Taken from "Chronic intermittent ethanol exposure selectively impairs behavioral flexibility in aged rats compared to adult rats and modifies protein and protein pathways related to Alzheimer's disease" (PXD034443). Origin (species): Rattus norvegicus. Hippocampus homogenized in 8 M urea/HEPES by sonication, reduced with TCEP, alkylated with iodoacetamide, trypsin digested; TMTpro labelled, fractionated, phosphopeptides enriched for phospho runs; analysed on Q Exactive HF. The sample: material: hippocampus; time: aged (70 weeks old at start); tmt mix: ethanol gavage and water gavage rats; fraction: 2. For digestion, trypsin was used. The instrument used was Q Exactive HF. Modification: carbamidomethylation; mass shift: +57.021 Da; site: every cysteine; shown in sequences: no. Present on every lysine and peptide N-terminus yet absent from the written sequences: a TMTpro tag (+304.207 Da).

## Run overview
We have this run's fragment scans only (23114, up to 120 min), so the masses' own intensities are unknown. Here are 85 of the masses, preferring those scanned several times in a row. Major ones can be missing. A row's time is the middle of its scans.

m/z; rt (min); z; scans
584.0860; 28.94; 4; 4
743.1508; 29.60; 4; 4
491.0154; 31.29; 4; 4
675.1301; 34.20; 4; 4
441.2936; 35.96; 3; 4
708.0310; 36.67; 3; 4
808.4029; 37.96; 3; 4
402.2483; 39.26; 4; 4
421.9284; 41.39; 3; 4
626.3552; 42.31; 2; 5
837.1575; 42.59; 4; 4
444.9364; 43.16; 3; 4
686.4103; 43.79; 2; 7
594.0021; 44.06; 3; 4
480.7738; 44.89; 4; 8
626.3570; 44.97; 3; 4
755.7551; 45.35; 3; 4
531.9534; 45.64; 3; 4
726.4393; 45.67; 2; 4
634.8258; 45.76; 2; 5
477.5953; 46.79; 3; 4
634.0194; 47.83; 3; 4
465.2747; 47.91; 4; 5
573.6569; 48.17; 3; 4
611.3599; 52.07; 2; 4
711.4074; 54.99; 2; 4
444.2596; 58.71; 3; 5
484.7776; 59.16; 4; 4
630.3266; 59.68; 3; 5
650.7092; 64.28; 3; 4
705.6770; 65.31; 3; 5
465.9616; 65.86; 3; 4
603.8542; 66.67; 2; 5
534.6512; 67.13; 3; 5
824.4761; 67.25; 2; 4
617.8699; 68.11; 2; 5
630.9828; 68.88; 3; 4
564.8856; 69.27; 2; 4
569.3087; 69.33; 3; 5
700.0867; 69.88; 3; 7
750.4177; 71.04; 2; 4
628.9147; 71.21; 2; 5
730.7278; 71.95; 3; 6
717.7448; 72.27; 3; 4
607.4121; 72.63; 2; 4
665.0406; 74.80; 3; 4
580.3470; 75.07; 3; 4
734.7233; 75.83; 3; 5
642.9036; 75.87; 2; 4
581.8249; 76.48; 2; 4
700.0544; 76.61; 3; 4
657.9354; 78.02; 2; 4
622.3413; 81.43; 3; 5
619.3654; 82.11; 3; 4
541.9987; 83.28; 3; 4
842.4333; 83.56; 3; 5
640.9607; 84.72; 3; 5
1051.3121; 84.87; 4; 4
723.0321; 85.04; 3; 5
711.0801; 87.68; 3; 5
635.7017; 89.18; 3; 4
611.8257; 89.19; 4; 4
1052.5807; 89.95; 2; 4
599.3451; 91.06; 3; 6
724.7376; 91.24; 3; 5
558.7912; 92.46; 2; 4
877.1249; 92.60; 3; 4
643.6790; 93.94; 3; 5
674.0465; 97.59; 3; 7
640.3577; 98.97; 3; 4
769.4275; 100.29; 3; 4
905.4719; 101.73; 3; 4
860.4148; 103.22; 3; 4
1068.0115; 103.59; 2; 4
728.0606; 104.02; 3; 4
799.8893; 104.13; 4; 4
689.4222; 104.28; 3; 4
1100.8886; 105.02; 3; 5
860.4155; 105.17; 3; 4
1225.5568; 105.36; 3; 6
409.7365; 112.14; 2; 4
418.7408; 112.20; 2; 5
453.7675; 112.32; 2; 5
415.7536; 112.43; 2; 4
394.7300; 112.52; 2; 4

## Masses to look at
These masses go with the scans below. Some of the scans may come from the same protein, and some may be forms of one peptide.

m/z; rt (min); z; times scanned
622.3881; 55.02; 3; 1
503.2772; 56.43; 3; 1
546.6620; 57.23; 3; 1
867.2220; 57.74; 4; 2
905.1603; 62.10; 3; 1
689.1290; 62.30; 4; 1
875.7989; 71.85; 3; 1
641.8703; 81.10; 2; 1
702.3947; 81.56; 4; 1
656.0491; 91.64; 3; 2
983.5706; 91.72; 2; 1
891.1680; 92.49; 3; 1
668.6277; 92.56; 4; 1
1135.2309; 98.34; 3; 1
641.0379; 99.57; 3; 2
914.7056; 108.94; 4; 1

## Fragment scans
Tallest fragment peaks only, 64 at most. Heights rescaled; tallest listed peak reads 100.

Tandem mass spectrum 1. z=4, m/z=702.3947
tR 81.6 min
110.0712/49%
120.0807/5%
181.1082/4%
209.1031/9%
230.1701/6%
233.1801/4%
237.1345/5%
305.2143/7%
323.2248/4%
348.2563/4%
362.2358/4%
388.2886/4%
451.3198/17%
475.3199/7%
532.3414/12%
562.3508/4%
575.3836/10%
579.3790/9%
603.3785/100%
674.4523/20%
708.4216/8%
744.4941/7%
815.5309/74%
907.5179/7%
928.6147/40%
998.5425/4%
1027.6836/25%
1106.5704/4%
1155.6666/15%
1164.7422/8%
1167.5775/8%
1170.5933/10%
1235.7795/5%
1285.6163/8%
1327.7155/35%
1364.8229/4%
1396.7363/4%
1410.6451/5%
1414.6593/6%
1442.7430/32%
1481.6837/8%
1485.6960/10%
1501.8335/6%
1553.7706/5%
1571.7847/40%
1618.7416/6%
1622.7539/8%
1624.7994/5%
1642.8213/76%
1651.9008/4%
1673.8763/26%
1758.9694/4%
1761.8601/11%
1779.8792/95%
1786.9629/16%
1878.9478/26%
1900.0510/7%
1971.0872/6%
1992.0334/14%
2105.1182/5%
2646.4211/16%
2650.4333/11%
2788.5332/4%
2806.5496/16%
Peaks accounted for: none
Potential peptides: unidentified

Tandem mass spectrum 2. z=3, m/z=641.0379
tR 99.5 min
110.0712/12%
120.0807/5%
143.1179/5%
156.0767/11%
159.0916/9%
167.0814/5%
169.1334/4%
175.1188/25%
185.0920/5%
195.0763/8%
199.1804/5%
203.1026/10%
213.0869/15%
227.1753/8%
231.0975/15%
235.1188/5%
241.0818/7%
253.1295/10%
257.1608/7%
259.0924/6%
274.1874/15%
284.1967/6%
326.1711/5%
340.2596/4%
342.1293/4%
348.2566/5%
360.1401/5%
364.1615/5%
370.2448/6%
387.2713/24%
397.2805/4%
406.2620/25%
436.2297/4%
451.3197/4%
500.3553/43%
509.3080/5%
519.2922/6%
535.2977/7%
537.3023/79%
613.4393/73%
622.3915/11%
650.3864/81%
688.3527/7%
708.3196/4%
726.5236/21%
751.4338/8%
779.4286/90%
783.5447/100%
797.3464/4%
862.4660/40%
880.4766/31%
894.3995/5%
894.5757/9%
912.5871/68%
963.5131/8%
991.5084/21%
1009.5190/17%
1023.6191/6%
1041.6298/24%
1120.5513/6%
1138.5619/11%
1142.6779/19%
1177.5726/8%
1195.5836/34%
Peaks accounted for: {"y1": 175.1188, "y2": 274.1874, "y3": 387.2713, "y4": 500.3553, "y5": 613.4393, "y6": 726.5236, "y7": 783.5447, "y8": 912.5871, "y9": 1041.6298, "y10": 1142.6779, "b1": 406.2620, "b2": 537.3023, "b3": 650.3864, "b4": 779.4286, "b5": 880.4766, "b6": 1009.5190, "b7": 1138.5619, "b8": 1195.5836, "y2-NH3": 257.1608, "y3-NH3": 370.2448, "y8-H2O": 894.5757, "y9-H2O": 1023.6191, "b2-H2O": 519.2922, "b5-H2O": 862.4660, "b6-H2O": 991.5084, "b7-H2O": 1120.5513, "b8-H2O": 1177.5726, "a2": 509.3080, "a3": 622.3915, "a4": 751.4338, "int IL-CO": 199.1804, "int ET-CO": 203.1026, "int ET-H2O": 213.0869, "int IL": 227.1753, "int ET": 231.0975, "int EE-H2O": 241.0818, "int EE": 259.0924, "int GIL": 284.1967, "int ILL": 340.2596, "int ETE-H2O": 342.1293, "int ETE": 360.1401, "int GILL": 397.2805}
Potential peptides:
  TMLETEEGILLLVR (confidence 0.99)

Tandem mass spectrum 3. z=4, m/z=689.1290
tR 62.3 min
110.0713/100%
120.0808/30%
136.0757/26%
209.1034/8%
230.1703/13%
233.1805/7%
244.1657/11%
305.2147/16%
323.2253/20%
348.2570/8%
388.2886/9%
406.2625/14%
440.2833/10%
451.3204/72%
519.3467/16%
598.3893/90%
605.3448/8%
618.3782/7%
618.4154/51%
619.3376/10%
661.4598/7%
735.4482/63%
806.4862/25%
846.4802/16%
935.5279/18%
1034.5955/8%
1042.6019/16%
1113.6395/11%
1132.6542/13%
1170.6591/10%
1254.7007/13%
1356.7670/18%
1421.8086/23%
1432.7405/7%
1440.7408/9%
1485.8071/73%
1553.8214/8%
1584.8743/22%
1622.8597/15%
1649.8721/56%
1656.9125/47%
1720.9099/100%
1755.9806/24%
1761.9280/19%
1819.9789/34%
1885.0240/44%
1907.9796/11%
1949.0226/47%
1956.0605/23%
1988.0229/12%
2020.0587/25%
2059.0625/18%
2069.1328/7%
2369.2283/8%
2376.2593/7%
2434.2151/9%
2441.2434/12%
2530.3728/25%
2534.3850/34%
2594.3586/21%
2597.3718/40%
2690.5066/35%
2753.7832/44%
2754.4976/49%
Peaks accounted for: {"y1": 451.3204, "y2": 598.3893, "y3": 735.4482, "y4": 806.4862, "y5": 935.5279, "y6": 1034.5955, "y11": 1622.8597, "b3": 618.3782, "b9": 1356.7670, "b10": 1485.8071, "b7-H2O": 1113.6395, "b10-CH4SO": 1421.8086, "b11-CH4SO": 1584.8743, "Imm-H": 110.0713, "Imm-F": 120.0808, "Imm-Y": 136.0757, "whole tag": 305.2147}
Potential peptides:
  VVDRPM(ox)LPQEYAVEAHFK (confidence 0.99)

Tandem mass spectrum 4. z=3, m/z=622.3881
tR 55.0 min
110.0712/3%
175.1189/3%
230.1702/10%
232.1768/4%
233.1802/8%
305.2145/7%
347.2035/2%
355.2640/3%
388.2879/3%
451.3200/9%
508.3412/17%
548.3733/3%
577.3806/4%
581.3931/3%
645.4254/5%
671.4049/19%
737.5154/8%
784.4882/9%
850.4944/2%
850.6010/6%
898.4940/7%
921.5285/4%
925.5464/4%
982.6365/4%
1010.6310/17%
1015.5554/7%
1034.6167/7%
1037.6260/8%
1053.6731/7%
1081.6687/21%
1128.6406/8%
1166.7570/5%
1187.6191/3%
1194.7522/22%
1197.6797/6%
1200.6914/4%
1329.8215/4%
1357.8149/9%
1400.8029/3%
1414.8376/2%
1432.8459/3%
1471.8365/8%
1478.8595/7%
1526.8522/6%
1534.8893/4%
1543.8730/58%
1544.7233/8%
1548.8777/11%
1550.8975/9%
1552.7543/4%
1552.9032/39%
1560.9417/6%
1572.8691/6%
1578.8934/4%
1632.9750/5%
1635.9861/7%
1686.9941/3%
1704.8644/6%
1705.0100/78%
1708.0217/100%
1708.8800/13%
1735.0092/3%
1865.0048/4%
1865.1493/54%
Peaks accounted for: {"y1": 451.3200, "y2": 508.3412, "y3": 671.4049, "y4": 784.4882, "y6": 1015.5554, "y7": 1128.6406, "b1": 737.5154, "b2": 850.6010, "b3": 1010.6310, "b4": 1081.6687, "b5": 1194.7522, "b6": 1357.8149, "b7": 1414.8376, "a3": 982.6365, "a4": 1053.6731, "a5": 1166.7570, "a6": 1329.8215, "prec": 1865.1493, "whole tag": 305.2145}
Potential peptides:
  KLCALYGK (confidence 0.99)

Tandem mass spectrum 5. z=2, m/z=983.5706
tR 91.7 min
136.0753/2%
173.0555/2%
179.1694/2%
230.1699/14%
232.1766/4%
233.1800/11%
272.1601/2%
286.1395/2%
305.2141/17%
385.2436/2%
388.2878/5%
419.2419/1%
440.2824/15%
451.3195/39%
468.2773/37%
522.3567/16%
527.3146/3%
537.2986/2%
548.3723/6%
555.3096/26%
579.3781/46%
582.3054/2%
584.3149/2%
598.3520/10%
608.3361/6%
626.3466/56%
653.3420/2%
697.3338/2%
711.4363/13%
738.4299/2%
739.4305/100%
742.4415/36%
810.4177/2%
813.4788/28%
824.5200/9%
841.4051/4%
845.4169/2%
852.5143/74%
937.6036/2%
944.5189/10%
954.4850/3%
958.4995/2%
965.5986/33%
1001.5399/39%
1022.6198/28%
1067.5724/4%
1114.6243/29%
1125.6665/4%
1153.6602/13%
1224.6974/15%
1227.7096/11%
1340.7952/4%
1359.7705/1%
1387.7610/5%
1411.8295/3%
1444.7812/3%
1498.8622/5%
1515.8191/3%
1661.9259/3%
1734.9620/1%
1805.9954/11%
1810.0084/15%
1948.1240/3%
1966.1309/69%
Peaks accounted for: {"y1": 451.3195, "y2": 522.3567, "y3": 579.3781, "y4": 742.4415, "y5": 813.4788, "y6": 944.5189, "y7": 1001.5399, "y8": 1114.6243, "y9": 1227.7096, "y10": 1340.7952, "y11": 1411.8295, "y12": 1498.8622, "b1": 468.2773, "b2": 555.3096, "b3": 626.3466, "b4": 739.4305, "b5": 852.5143, "b6": 965.5986, "b7": 1022.6198, "b8": 1153.6602, "b9": 1224.6974, "b10": 1387.7610, "b11": 1444.7812, "b12": 1515.8191, "b2-H2O": 537.2986, "b3-H2O": 608.3361, "a1": 440.2824, "a2": 527.3146, "a3": 598.3520, "a4": 711.4363, "a5": 824.5200, "a6": 937.6036, "a8": 1125.6665, "a10": 1359.7705, "prec": 1966.1309, "int SAL": 272.1601, "int SALI": 385.2436, "Imm-Y": 136.0753, "whole tag": 305.2141}
Potential peptides:
  YSALILGMAYGAK (confidence 0.99)

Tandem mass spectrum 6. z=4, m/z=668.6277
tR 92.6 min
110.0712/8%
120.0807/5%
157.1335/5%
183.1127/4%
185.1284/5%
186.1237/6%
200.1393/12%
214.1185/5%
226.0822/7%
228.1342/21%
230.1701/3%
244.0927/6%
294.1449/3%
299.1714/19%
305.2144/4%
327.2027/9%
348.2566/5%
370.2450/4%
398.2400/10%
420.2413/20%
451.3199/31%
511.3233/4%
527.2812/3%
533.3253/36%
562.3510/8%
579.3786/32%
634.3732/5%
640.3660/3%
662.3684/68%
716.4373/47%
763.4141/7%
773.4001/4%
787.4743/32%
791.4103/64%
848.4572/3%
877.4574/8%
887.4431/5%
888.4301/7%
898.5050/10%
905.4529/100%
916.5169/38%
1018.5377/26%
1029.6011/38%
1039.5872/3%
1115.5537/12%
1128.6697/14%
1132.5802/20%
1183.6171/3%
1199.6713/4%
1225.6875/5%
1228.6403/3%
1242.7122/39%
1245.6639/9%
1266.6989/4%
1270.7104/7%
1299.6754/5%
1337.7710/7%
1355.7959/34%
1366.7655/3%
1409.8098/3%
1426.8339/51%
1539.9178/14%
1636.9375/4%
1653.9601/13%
Peaks accounted for: {"y1": 451.3199, "y2": 579.3786, "y3": 716.4373, "y4": 787.4743, "y5": 916.5169, "y6": 1029.6011, "y7": 1128.6697, "y8": 1242.7122, "y9": 1355.7959, "y10": 1426.8339, "y11": 1539.9178, "y12": 1653.9601, "b1": 420.2413, "b2": 533.3253, "b3": 662.3684, "b4": 791.4103, "b5": 905.4529, "b6": 1018.5377, "b7": 1132.5802, "b8": 1245.6639, "y2-NH3": 562.3510, "y5-H2O": 898.5050, "y8-NH3": 1225.6875, "y10-NH3": 1409.8098, "y12-NH3": 1636.9375, "b4-H2O": 773.4001, "b5-H2O": 887.4431, "b5-NH3": 888.4301, "b7-NH3": 1115.5537, "b8-NH3": 1228.6403, "b9-NH3": 1299.6754, "a3": 634.3732, "a4": 763.4141, "a5": 877.4574, "int IA-CO": 157.1335, "int IA": 185.1284, "int NV-CO": 186.1237, "int NL-CO": 200.1393, "int NV": 214.1185, "int EN-H2O": 226.0822, "int NL": 228.1342, "int EN": 244.0927, "int NIA": 299.1714, "int INV": 327.2027, "int AINV": 398.2400, "Imm-H": 110.0712, "whole tag": 305.2144}
Potential peptides:
  DLEENLNIAINVIEAHQK (confidence 0.99)

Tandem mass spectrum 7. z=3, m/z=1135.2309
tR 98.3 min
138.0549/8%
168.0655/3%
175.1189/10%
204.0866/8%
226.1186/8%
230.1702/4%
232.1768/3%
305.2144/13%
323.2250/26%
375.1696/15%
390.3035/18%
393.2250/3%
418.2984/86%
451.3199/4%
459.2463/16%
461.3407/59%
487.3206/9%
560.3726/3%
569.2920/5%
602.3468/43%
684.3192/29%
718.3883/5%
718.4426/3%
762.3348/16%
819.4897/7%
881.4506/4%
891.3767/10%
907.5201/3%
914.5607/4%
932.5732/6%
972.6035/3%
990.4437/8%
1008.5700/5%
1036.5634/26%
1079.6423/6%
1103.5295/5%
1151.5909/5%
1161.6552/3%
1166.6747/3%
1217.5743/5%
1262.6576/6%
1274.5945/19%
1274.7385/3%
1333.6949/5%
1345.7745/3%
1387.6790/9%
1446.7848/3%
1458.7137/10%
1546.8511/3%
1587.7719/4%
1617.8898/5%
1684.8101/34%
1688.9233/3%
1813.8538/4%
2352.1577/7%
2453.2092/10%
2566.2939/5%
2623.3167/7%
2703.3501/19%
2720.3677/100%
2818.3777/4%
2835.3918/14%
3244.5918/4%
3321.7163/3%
Peaks accounted for: none
Potential peptides: unknown

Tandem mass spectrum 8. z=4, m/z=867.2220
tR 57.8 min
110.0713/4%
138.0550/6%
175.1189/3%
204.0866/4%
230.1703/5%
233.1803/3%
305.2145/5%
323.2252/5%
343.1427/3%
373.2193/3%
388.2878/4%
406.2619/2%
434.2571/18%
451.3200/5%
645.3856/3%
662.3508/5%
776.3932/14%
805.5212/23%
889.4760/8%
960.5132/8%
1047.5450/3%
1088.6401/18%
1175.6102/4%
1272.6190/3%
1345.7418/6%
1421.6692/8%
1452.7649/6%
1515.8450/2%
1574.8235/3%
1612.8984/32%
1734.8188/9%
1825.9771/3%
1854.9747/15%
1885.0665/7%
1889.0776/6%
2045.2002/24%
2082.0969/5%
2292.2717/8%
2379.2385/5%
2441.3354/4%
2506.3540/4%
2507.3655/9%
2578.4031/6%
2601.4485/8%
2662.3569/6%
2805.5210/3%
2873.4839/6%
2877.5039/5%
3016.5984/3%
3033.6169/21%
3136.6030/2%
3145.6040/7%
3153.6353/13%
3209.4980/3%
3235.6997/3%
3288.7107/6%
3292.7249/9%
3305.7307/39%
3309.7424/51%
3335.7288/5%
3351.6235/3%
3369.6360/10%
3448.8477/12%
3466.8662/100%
Peaks accounted for: {"y1": 175.1189, "y3": 373.2193, "y4": 805.5212, "y7": 1088.6401, "y9": 1345.7418, "y11": 1515.8450, "y12": 1612.8984, "y13": 2045.2002, "y17": 2506.3540, "b1": 434.2571, "b3": 662.3508, "b4": 776.3932, "b5": 889.4760, "b6": 960.5132, "b7": 1047.5450, "b8": 1175.6102, "b10": 1421.6692, "a1": 406.2619, "int PMN": 343.1427, "int N(deam)KP": 645.3856, "whole tag": 305.2145, "y17 M+1": 2507.3655}
Potential peptides:
  EPMNLASQMN(deam)KPGIQEPADKPTR (confidence 0.98)

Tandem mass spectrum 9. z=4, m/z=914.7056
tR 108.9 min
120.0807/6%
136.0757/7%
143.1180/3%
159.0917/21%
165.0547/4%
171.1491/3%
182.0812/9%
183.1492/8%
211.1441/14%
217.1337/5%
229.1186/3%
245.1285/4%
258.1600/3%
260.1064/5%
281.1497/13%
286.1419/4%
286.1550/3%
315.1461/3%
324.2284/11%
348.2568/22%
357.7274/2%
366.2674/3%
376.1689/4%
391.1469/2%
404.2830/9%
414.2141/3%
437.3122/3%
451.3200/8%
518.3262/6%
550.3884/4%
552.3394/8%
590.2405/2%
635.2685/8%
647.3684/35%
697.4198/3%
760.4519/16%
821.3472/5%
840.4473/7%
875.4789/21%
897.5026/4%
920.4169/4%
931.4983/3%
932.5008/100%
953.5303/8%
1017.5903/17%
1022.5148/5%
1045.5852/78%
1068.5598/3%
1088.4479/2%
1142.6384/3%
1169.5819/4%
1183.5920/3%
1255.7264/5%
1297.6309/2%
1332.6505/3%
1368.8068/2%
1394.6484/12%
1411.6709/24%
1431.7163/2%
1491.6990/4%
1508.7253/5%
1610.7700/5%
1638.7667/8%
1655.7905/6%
Peaks accounted for: {"y1": 182.0812, "y2": 281.1497, "b1": 404.2830, "b2": 518.3262, "b3": 647.3684, "b4": 760.4519, "b5": 875.4789, "b6": 932.5008, "b7": 1045.5852, "b8": 1142.6384, "b9": 1255.7264, "b10": 1368.8068, "a7": 1017.5903, "int IP-CO": 183.1492, "int IP": 211.1441, "int PF-CO": 217.1337, "int LD": 229.1186, "int PF": 245.1285, "int WV-CO": 258.1600, "int MQ": 260.1064, "int LDG": 286.1419, "int WV": 286.1550, "int QW": 315.1461, "int IPL": 324.2284, "int PFM": 376.1689, "int MMQ": 391.1469, "int QWV": 414.2141, "int IPLI": 437.3122, "int PLILD": 552.3394, "int PFMMQ": 635.2685, "int PFMMQW": 821.3472, "Imm-F": 120.0807, "Imm-Y": 136.0757, "Imm-W": 159.0917}
Potential peptides:
  VNELDGIPLILDSSNIDDNNPFMMQWVVY (confidence 0.90)

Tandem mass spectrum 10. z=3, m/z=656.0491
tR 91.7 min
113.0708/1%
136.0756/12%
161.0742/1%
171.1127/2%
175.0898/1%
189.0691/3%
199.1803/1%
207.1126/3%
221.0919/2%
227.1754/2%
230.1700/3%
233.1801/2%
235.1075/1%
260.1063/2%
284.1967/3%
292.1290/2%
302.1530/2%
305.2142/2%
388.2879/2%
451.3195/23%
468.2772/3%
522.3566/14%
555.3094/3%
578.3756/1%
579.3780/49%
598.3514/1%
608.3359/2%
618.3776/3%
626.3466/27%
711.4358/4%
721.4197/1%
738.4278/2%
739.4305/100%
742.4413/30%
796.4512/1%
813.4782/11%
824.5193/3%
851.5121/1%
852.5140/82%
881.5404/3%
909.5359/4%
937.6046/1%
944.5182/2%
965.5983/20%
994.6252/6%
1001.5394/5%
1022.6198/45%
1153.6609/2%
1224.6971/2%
Same neutral mass as scan 5, in a different charge state and at about the same time. The peaks in common include that scan's b9, y1, y2, y3, y4, y5, y6 and y7.
Peaks accounted for: {"y1": 451.3195, "y2": 522.3566, "y3": 579.3780, "y4": 742.4413, "y5": 813.4782, "y6": 944.5182, "y7": 1001.5394, "b1": 468.2772, "b2": 555.3094, "b3": 626.3466, "b4": 739.4305, "b5": 852.5140, "b6": 965.5983, "b7": 1022.6198, "b8": 1153.6609, "b9": 1224.6971, "y5-NH3": 796.4512, "b3-H2O": 608.3359, "b4-H2O": 721.4197, "a3": 598.3514, "a4": 711.4358, "a5": 824.5193, "a6": 937.6046, "a7": 994.6252, "int GM-CO": 161.0742, "int LG": 171.1127, "int GM": 189.0691, "int LI-CO": 199.1803, "int AY-CO": 207.1126, "int YG": 221.0919, "int LI": 227.1754, "int AY": 235.1075, "int GMA": 260.1063, "int ILG": 284.1967, "int AYG": 292.1290, "int LGM": 302.1530, "Imm-Y": 136.0756, "whole tag": 305.2142}
Potential peptides:
  YSALILGMAYGAK (confidence 0.99)

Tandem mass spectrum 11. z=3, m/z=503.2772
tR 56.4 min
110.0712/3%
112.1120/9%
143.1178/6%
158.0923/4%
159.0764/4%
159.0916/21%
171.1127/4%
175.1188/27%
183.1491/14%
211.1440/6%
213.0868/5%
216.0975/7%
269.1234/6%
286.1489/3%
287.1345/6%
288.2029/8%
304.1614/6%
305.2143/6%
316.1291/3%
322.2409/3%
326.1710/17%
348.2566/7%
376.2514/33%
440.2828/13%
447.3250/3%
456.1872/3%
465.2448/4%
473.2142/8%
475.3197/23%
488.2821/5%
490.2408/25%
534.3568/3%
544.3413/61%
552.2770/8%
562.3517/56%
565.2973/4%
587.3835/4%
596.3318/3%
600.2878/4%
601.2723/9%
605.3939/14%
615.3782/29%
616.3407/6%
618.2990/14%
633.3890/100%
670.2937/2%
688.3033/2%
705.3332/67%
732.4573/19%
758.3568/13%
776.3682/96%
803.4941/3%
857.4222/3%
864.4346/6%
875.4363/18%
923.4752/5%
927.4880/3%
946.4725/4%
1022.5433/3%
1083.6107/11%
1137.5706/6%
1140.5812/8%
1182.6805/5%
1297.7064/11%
Peaks accounted for: {"y1": 175.1188, "y2": 304.1614, "y3": 490.2408, "y4": 618.2990, "y5": 705.3332, "y6": 776.3682, "y7": 875.4363, "y8": 946.4725, "b1": 376.2514, "b2": 475.3197, "b3": 562.3517, "b4": 633.3890, "b5": 732.4573, "b6": 803.4941, "y1-NH3": 158.0923, "y2-H2O": 286.1489, "y2-NH3": 287.1345, "y3-NH3": 473.2142, "y4-H2O": 600.2878, "y4-NH3": 601.2723, "y5-NH3": 688.3033, "y6-H2O": 758.3568, "y7-H2O": 857.4222, "b3-H2O": 544.3413, "b4-H2O": 615.3782, "a1": 348.2566, "a2": 447.3250, "a3": 534.3568, "a4": 605.3939, "int AV-CO": 143.1178, "int SA": 159.0764, "int AV": 171.1127, "int SQ": 216.0975, "int WE": 316.1291, "Imm-W": 159.0916, "whole tag": 305.2143}
Potential peptides:
  AVSAVASQWER (confidence 0.99)

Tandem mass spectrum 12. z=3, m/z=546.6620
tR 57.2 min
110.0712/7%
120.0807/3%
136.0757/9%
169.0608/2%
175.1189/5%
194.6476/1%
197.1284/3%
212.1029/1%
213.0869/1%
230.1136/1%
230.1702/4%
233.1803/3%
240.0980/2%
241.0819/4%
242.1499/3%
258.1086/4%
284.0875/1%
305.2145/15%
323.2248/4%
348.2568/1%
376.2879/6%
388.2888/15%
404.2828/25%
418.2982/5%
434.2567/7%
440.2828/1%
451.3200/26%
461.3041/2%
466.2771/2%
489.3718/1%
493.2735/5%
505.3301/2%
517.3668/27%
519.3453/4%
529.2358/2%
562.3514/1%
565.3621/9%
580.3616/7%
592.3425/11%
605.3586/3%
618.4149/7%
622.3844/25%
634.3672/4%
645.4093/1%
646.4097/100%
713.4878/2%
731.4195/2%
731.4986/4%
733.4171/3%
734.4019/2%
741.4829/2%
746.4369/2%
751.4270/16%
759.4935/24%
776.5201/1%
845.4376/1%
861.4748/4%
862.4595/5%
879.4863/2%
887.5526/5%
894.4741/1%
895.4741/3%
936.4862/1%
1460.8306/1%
Peaks accounted for: {"y1": 451.3200, "y2": 565.3621, "y3": 622.3844, "y4": 751.4270, "y5": 879.4863, "b1": 404.2828, "b2": 517.3668, "b3": 646.4097, "b4": 759.4935, "b5": 887.5526, "y3-NH3": 605.3586, "y4-H2O": 733.4171, "y4-NH3": 734.4019, "y5-H2O": 861.4748, "y5-NH3": 862.4595, "b4-H2O": 741.4829, "a1": 376.2879, "a2": 489.3718, "a3": 618.4149, "a4": 731.4986, "int QE-CO": 230.1136, "int QE-H2O": 240.0980, "int IQ": 242.1499, "int QE": 258.1086, "whole tag": 305.2145}
Potential peptides:
  VIEIQEGNK (confidence 0.99)

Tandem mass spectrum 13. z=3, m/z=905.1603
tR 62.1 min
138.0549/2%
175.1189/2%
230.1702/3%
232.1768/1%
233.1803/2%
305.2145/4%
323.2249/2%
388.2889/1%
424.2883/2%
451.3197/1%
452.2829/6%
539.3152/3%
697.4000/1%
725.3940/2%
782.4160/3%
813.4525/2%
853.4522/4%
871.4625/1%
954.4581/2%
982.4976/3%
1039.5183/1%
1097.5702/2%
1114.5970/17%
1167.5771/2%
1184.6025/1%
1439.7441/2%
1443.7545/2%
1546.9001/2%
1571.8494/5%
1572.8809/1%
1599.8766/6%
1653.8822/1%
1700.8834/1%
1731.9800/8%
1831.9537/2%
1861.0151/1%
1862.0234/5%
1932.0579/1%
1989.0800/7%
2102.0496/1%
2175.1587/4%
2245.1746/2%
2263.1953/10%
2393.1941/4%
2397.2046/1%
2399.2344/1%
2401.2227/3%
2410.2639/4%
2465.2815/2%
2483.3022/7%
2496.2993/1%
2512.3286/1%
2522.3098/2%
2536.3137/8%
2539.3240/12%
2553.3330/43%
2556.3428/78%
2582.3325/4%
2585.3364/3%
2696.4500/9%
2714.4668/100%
Peaks accounted for: none
Potential peptides: none found

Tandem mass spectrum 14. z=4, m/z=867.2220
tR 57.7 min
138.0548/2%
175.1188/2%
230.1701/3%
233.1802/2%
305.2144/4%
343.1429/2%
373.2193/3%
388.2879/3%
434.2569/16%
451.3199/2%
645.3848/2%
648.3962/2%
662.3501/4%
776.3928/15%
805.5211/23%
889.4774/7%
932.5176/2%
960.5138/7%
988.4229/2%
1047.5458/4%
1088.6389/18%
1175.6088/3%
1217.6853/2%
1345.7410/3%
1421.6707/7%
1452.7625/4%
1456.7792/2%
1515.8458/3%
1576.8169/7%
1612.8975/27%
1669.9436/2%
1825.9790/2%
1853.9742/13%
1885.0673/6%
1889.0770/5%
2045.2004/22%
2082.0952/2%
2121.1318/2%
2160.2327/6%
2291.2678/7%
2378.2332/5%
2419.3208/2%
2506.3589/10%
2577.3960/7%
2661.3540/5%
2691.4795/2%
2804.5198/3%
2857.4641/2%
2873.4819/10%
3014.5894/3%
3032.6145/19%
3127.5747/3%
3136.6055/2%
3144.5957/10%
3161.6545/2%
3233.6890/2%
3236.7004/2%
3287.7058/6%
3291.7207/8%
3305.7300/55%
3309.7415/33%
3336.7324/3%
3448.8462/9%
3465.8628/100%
The same precursor as scan 8 and at about the same time. Recurring here: scan 8's y3, y4, y7, y9, y11, y12, y13 and y17.
Peaks accounted for: {"y1": 175.1188, "y3": 373.2193, "y4": 805.5211, "y7": 1088.6389, "y8": 1217.6853, "y9": 1345.7410, "y11": 1515.8458, "y12": 1612.8975, "y13": 2045.2004, "y14": 2160.2327, "y15": 2291.2678, "y16": 2419.3208, "y17": 2506.3589, "y18": 2577.3960, "y20": 2804.5198, "y22": 3032.6145, "b1": 434.2569, "b3": 662.3501, "b4": 776.3928, "b5": 889.4774, "b6": 960.5138, "b7": 1047.5458, "b8": 1175.6088, "b10": 1421.6707, "b11": 1853.9742, "b14": 2121.1318, "b16": 2378.2332, "b19": 2661.3540, "y22-H2O": 3014.5894, "a6": 932.5176, "a11": 1825.9790, "prec": 3465.8628, "int PMN": 343.1429, "int N(deam)KP": 645.3848, "whole tag": 305.2144}
Potential peptides:
  EPMNLASQMN(deam)KPGIQEPADKPTR (confidence 0.99)

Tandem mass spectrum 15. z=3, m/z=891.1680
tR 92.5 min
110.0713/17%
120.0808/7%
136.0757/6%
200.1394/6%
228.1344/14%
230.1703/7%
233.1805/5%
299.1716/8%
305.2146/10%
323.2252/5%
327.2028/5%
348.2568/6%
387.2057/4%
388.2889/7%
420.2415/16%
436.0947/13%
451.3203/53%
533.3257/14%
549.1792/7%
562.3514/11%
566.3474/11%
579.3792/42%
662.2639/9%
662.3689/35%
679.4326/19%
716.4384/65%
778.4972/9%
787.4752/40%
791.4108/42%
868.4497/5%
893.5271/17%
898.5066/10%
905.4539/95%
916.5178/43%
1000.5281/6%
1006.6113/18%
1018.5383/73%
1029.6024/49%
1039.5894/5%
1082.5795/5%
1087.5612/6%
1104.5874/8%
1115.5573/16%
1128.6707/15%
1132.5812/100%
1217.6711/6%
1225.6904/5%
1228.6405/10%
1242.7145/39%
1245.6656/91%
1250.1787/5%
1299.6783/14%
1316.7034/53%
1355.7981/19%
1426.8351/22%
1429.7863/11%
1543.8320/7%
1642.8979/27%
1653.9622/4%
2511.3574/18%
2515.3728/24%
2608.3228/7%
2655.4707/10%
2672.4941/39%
Same neutral mass as scan 6, at another charge and at about the same time. Shared peaks include that scan's y4, y5, y6, y7, y8, y9, y10 and y12.
Peaks accounted for: {"y1": 451.3203, "y2": 579.3792, "y3": 716.4384, "y4": 787.4752, "y5": 916.5178, "y6": 1029.6024, "y7": 1128.6707, "y8": 1242.7145, "y9": 1355.7981, "y10": 1426.8351, "y12": 1653.9622, "b1": 420.2415, "b2": 533.3257, "b3": 662.3689, "b4": 791.4108, "b5": 905.4539, "b6": 1018.5383, "b7": 1132.5812, "b8": 1245.6656, "b9": 1316.7034, "b10": 1429.7863, "b11": 1543.8320, "b12": 1642.8979, "y2-NH3": 562.3514, "y5-H2O": 898.5066, "y8-NH3": 1225.6904, "b6-H2O": 1000.5281, "b7-NH3": 1115.5573, "b8-NH3": 1228.6405, "b9-NH3": 1299.6783, "a7": 1104.5874, "a8": 1217.6711, "int NL-CO": 200.1394, "int NL": 228.1344, "int NIA": 299.1716, "int INV": 327.2028, "Imm-H": 110.0713, "whole tag": 305.2146}
Potential peptides:
  DLEENLNIAINVIEAHQK (confidence 0.99)

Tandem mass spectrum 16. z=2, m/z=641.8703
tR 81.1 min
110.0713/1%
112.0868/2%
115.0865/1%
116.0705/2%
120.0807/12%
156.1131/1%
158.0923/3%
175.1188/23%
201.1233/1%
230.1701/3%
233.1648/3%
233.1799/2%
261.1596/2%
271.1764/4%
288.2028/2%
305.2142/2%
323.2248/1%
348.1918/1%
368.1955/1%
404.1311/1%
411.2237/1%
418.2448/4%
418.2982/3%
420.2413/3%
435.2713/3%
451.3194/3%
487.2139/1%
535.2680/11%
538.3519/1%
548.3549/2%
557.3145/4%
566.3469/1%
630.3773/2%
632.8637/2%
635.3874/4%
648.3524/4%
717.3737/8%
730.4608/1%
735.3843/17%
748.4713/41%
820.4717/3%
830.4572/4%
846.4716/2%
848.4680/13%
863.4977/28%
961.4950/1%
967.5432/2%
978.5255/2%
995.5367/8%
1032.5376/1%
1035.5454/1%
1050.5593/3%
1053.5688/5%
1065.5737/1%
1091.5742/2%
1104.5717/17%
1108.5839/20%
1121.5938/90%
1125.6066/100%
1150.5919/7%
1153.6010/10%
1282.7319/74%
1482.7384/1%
Peaks accounted for: {"y1": 175.1188, "y2": 288.2028, "y3": 435.2713, "y4": 548.3549, "y5": 635.3874, "y6": 748.4713, "y7": 863.4977, "b1": 420.2413, "b2": 535.2680, "b3": 648.3524, "b4": 735.3843, "b5": 848.4680, "b6": 995.5367, "y1-NH3": 158.0923, "y2-NH3": 271.1764, "y3-NH3": 418.2448, "y6-H2O": 730.4608, "y7-NH3": 846.4716, "b4-H2O": 717.3737, "b5-H2O": 830.4572, "a5": 820.4717, "a6": 967.5432, "prec-H2O^2+": 632.8637, "prec": 1282.7319, "int SIF": 348.1918, "Imm-R-NH3": 112.0868, "Imm-F": 120.0807, "whole tag": 305.2142}
Potential peptides:
  DDISIFLR (confidence 0.99)

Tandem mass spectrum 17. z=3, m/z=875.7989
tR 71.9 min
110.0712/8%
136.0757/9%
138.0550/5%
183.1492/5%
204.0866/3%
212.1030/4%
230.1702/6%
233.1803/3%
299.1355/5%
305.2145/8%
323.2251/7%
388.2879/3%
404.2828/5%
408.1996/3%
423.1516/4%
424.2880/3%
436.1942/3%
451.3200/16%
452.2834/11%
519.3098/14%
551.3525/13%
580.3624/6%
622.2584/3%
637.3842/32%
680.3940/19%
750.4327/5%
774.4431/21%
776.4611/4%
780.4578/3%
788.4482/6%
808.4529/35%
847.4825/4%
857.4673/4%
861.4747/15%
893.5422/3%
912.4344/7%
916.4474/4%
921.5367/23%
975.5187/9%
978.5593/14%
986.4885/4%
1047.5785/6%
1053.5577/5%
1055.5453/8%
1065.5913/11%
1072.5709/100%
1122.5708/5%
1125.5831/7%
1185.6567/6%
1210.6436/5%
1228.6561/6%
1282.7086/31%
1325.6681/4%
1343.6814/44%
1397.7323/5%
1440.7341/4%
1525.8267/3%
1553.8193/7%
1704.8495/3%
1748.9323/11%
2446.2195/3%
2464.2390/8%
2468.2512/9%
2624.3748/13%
Peaks accounted for: {"y1": 451.3200, "y2": 580.3624, "y3": 637.3842, "y4": 774.4431, "y5": 861.4747, "y6": 975.5187, "y7": 1072.5709, "y8": 1185.6567, "y9": 1282.7086, "y10": 1397.7323, "y13": 1704.8495, "b1": 452.2834, "b2": 551.3525, "b3": 680.3940, "b4": 808.4529, "b5": 921.5367, "b6": 978.5593, "b7": 1065.5913, "b8": 1228.6561, "b9": 1343.6814, "b10": 1440.7341, "b11": 1553.8193, "y7-NH3": 1055.5453, "b7-H2O": 1047.5785, "b8-H2O": 1210.6436, "b9-H2O": 1325.6681, "b15-NH3^2+": 986.4885, "a1": 424.2880, "a4": 780.4578, "a5": 893.5422, "a11": 1525.8267, "int PN": 212.1030, "int PNS": 299.1355, "int GSYD": 423.1516, "int PNSH": 436.1942, "int PNSHGE": 622.2584, "Imm-H": 110.0712, "Imm-Y": 136.0757, "whole tag": 305.2145}
Potential peptides:
  FVEQLGSYDPLPNSHGEK (confidence 0.99)

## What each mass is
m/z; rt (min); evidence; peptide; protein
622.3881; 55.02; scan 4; KLCALYGK; Osbpl1a
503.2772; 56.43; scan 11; AVSAVASQWER; Osbpl1a
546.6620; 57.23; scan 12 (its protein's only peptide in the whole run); VIEIQEGNK; Scn3a (rests on one peptide)
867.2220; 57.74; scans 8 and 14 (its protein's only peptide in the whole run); EPMNLASQMN(deam)KPGIQEPADKPTR; Scai (rests on one peptide)
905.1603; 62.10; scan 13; unlabelled; -
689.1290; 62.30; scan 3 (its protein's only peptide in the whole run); VVDRPM(ox)LPQEYAVEAHFK; Adap1 (rests on one peptide)
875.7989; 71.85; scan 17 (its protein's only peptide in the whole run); FVEQLGSYDPLPNSHGEK; Mrps16 (rests on one peptide)
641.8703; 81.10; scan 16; DDISIFLR; Atxn10
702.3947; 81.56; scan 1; unlabelled; -
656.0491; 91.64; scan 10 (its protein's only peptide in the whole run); YSALILGMAYGAK; Atp5me (rests on one peptide)
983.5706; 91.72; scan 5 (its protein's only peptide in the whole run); YSALILGMAYGAK; Atp5me (rests on one peptide)
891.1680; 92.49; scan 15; DLEENLNIAINVIEAHQK; Atxn10
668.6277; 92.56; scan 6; DLEENLNIAINVIEAHQK; Atxn10
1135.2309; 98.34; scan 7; unlabelled; -
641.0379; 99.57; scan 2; TMLETEEGILLLVR; Diaph1
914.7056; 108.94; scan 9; VNELDGIPLILDSSNIDDNNPFMMQWVVY; Atxn10

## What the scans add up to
- Scans 4 and 11: 2 peptides of Oxysterol-binding protein-related protein 1 (Osbpl1a, Q8K4M9). These scans cover residues 610-620 and 767-774 of its 950 residues.
- Scans 6, 9, 15 and 16: 3 peptides of Ataxin-10 (Atxn10, Q9ER24). These scans cover residues 192-209, 263-270 and 392-420 of its 475 residues.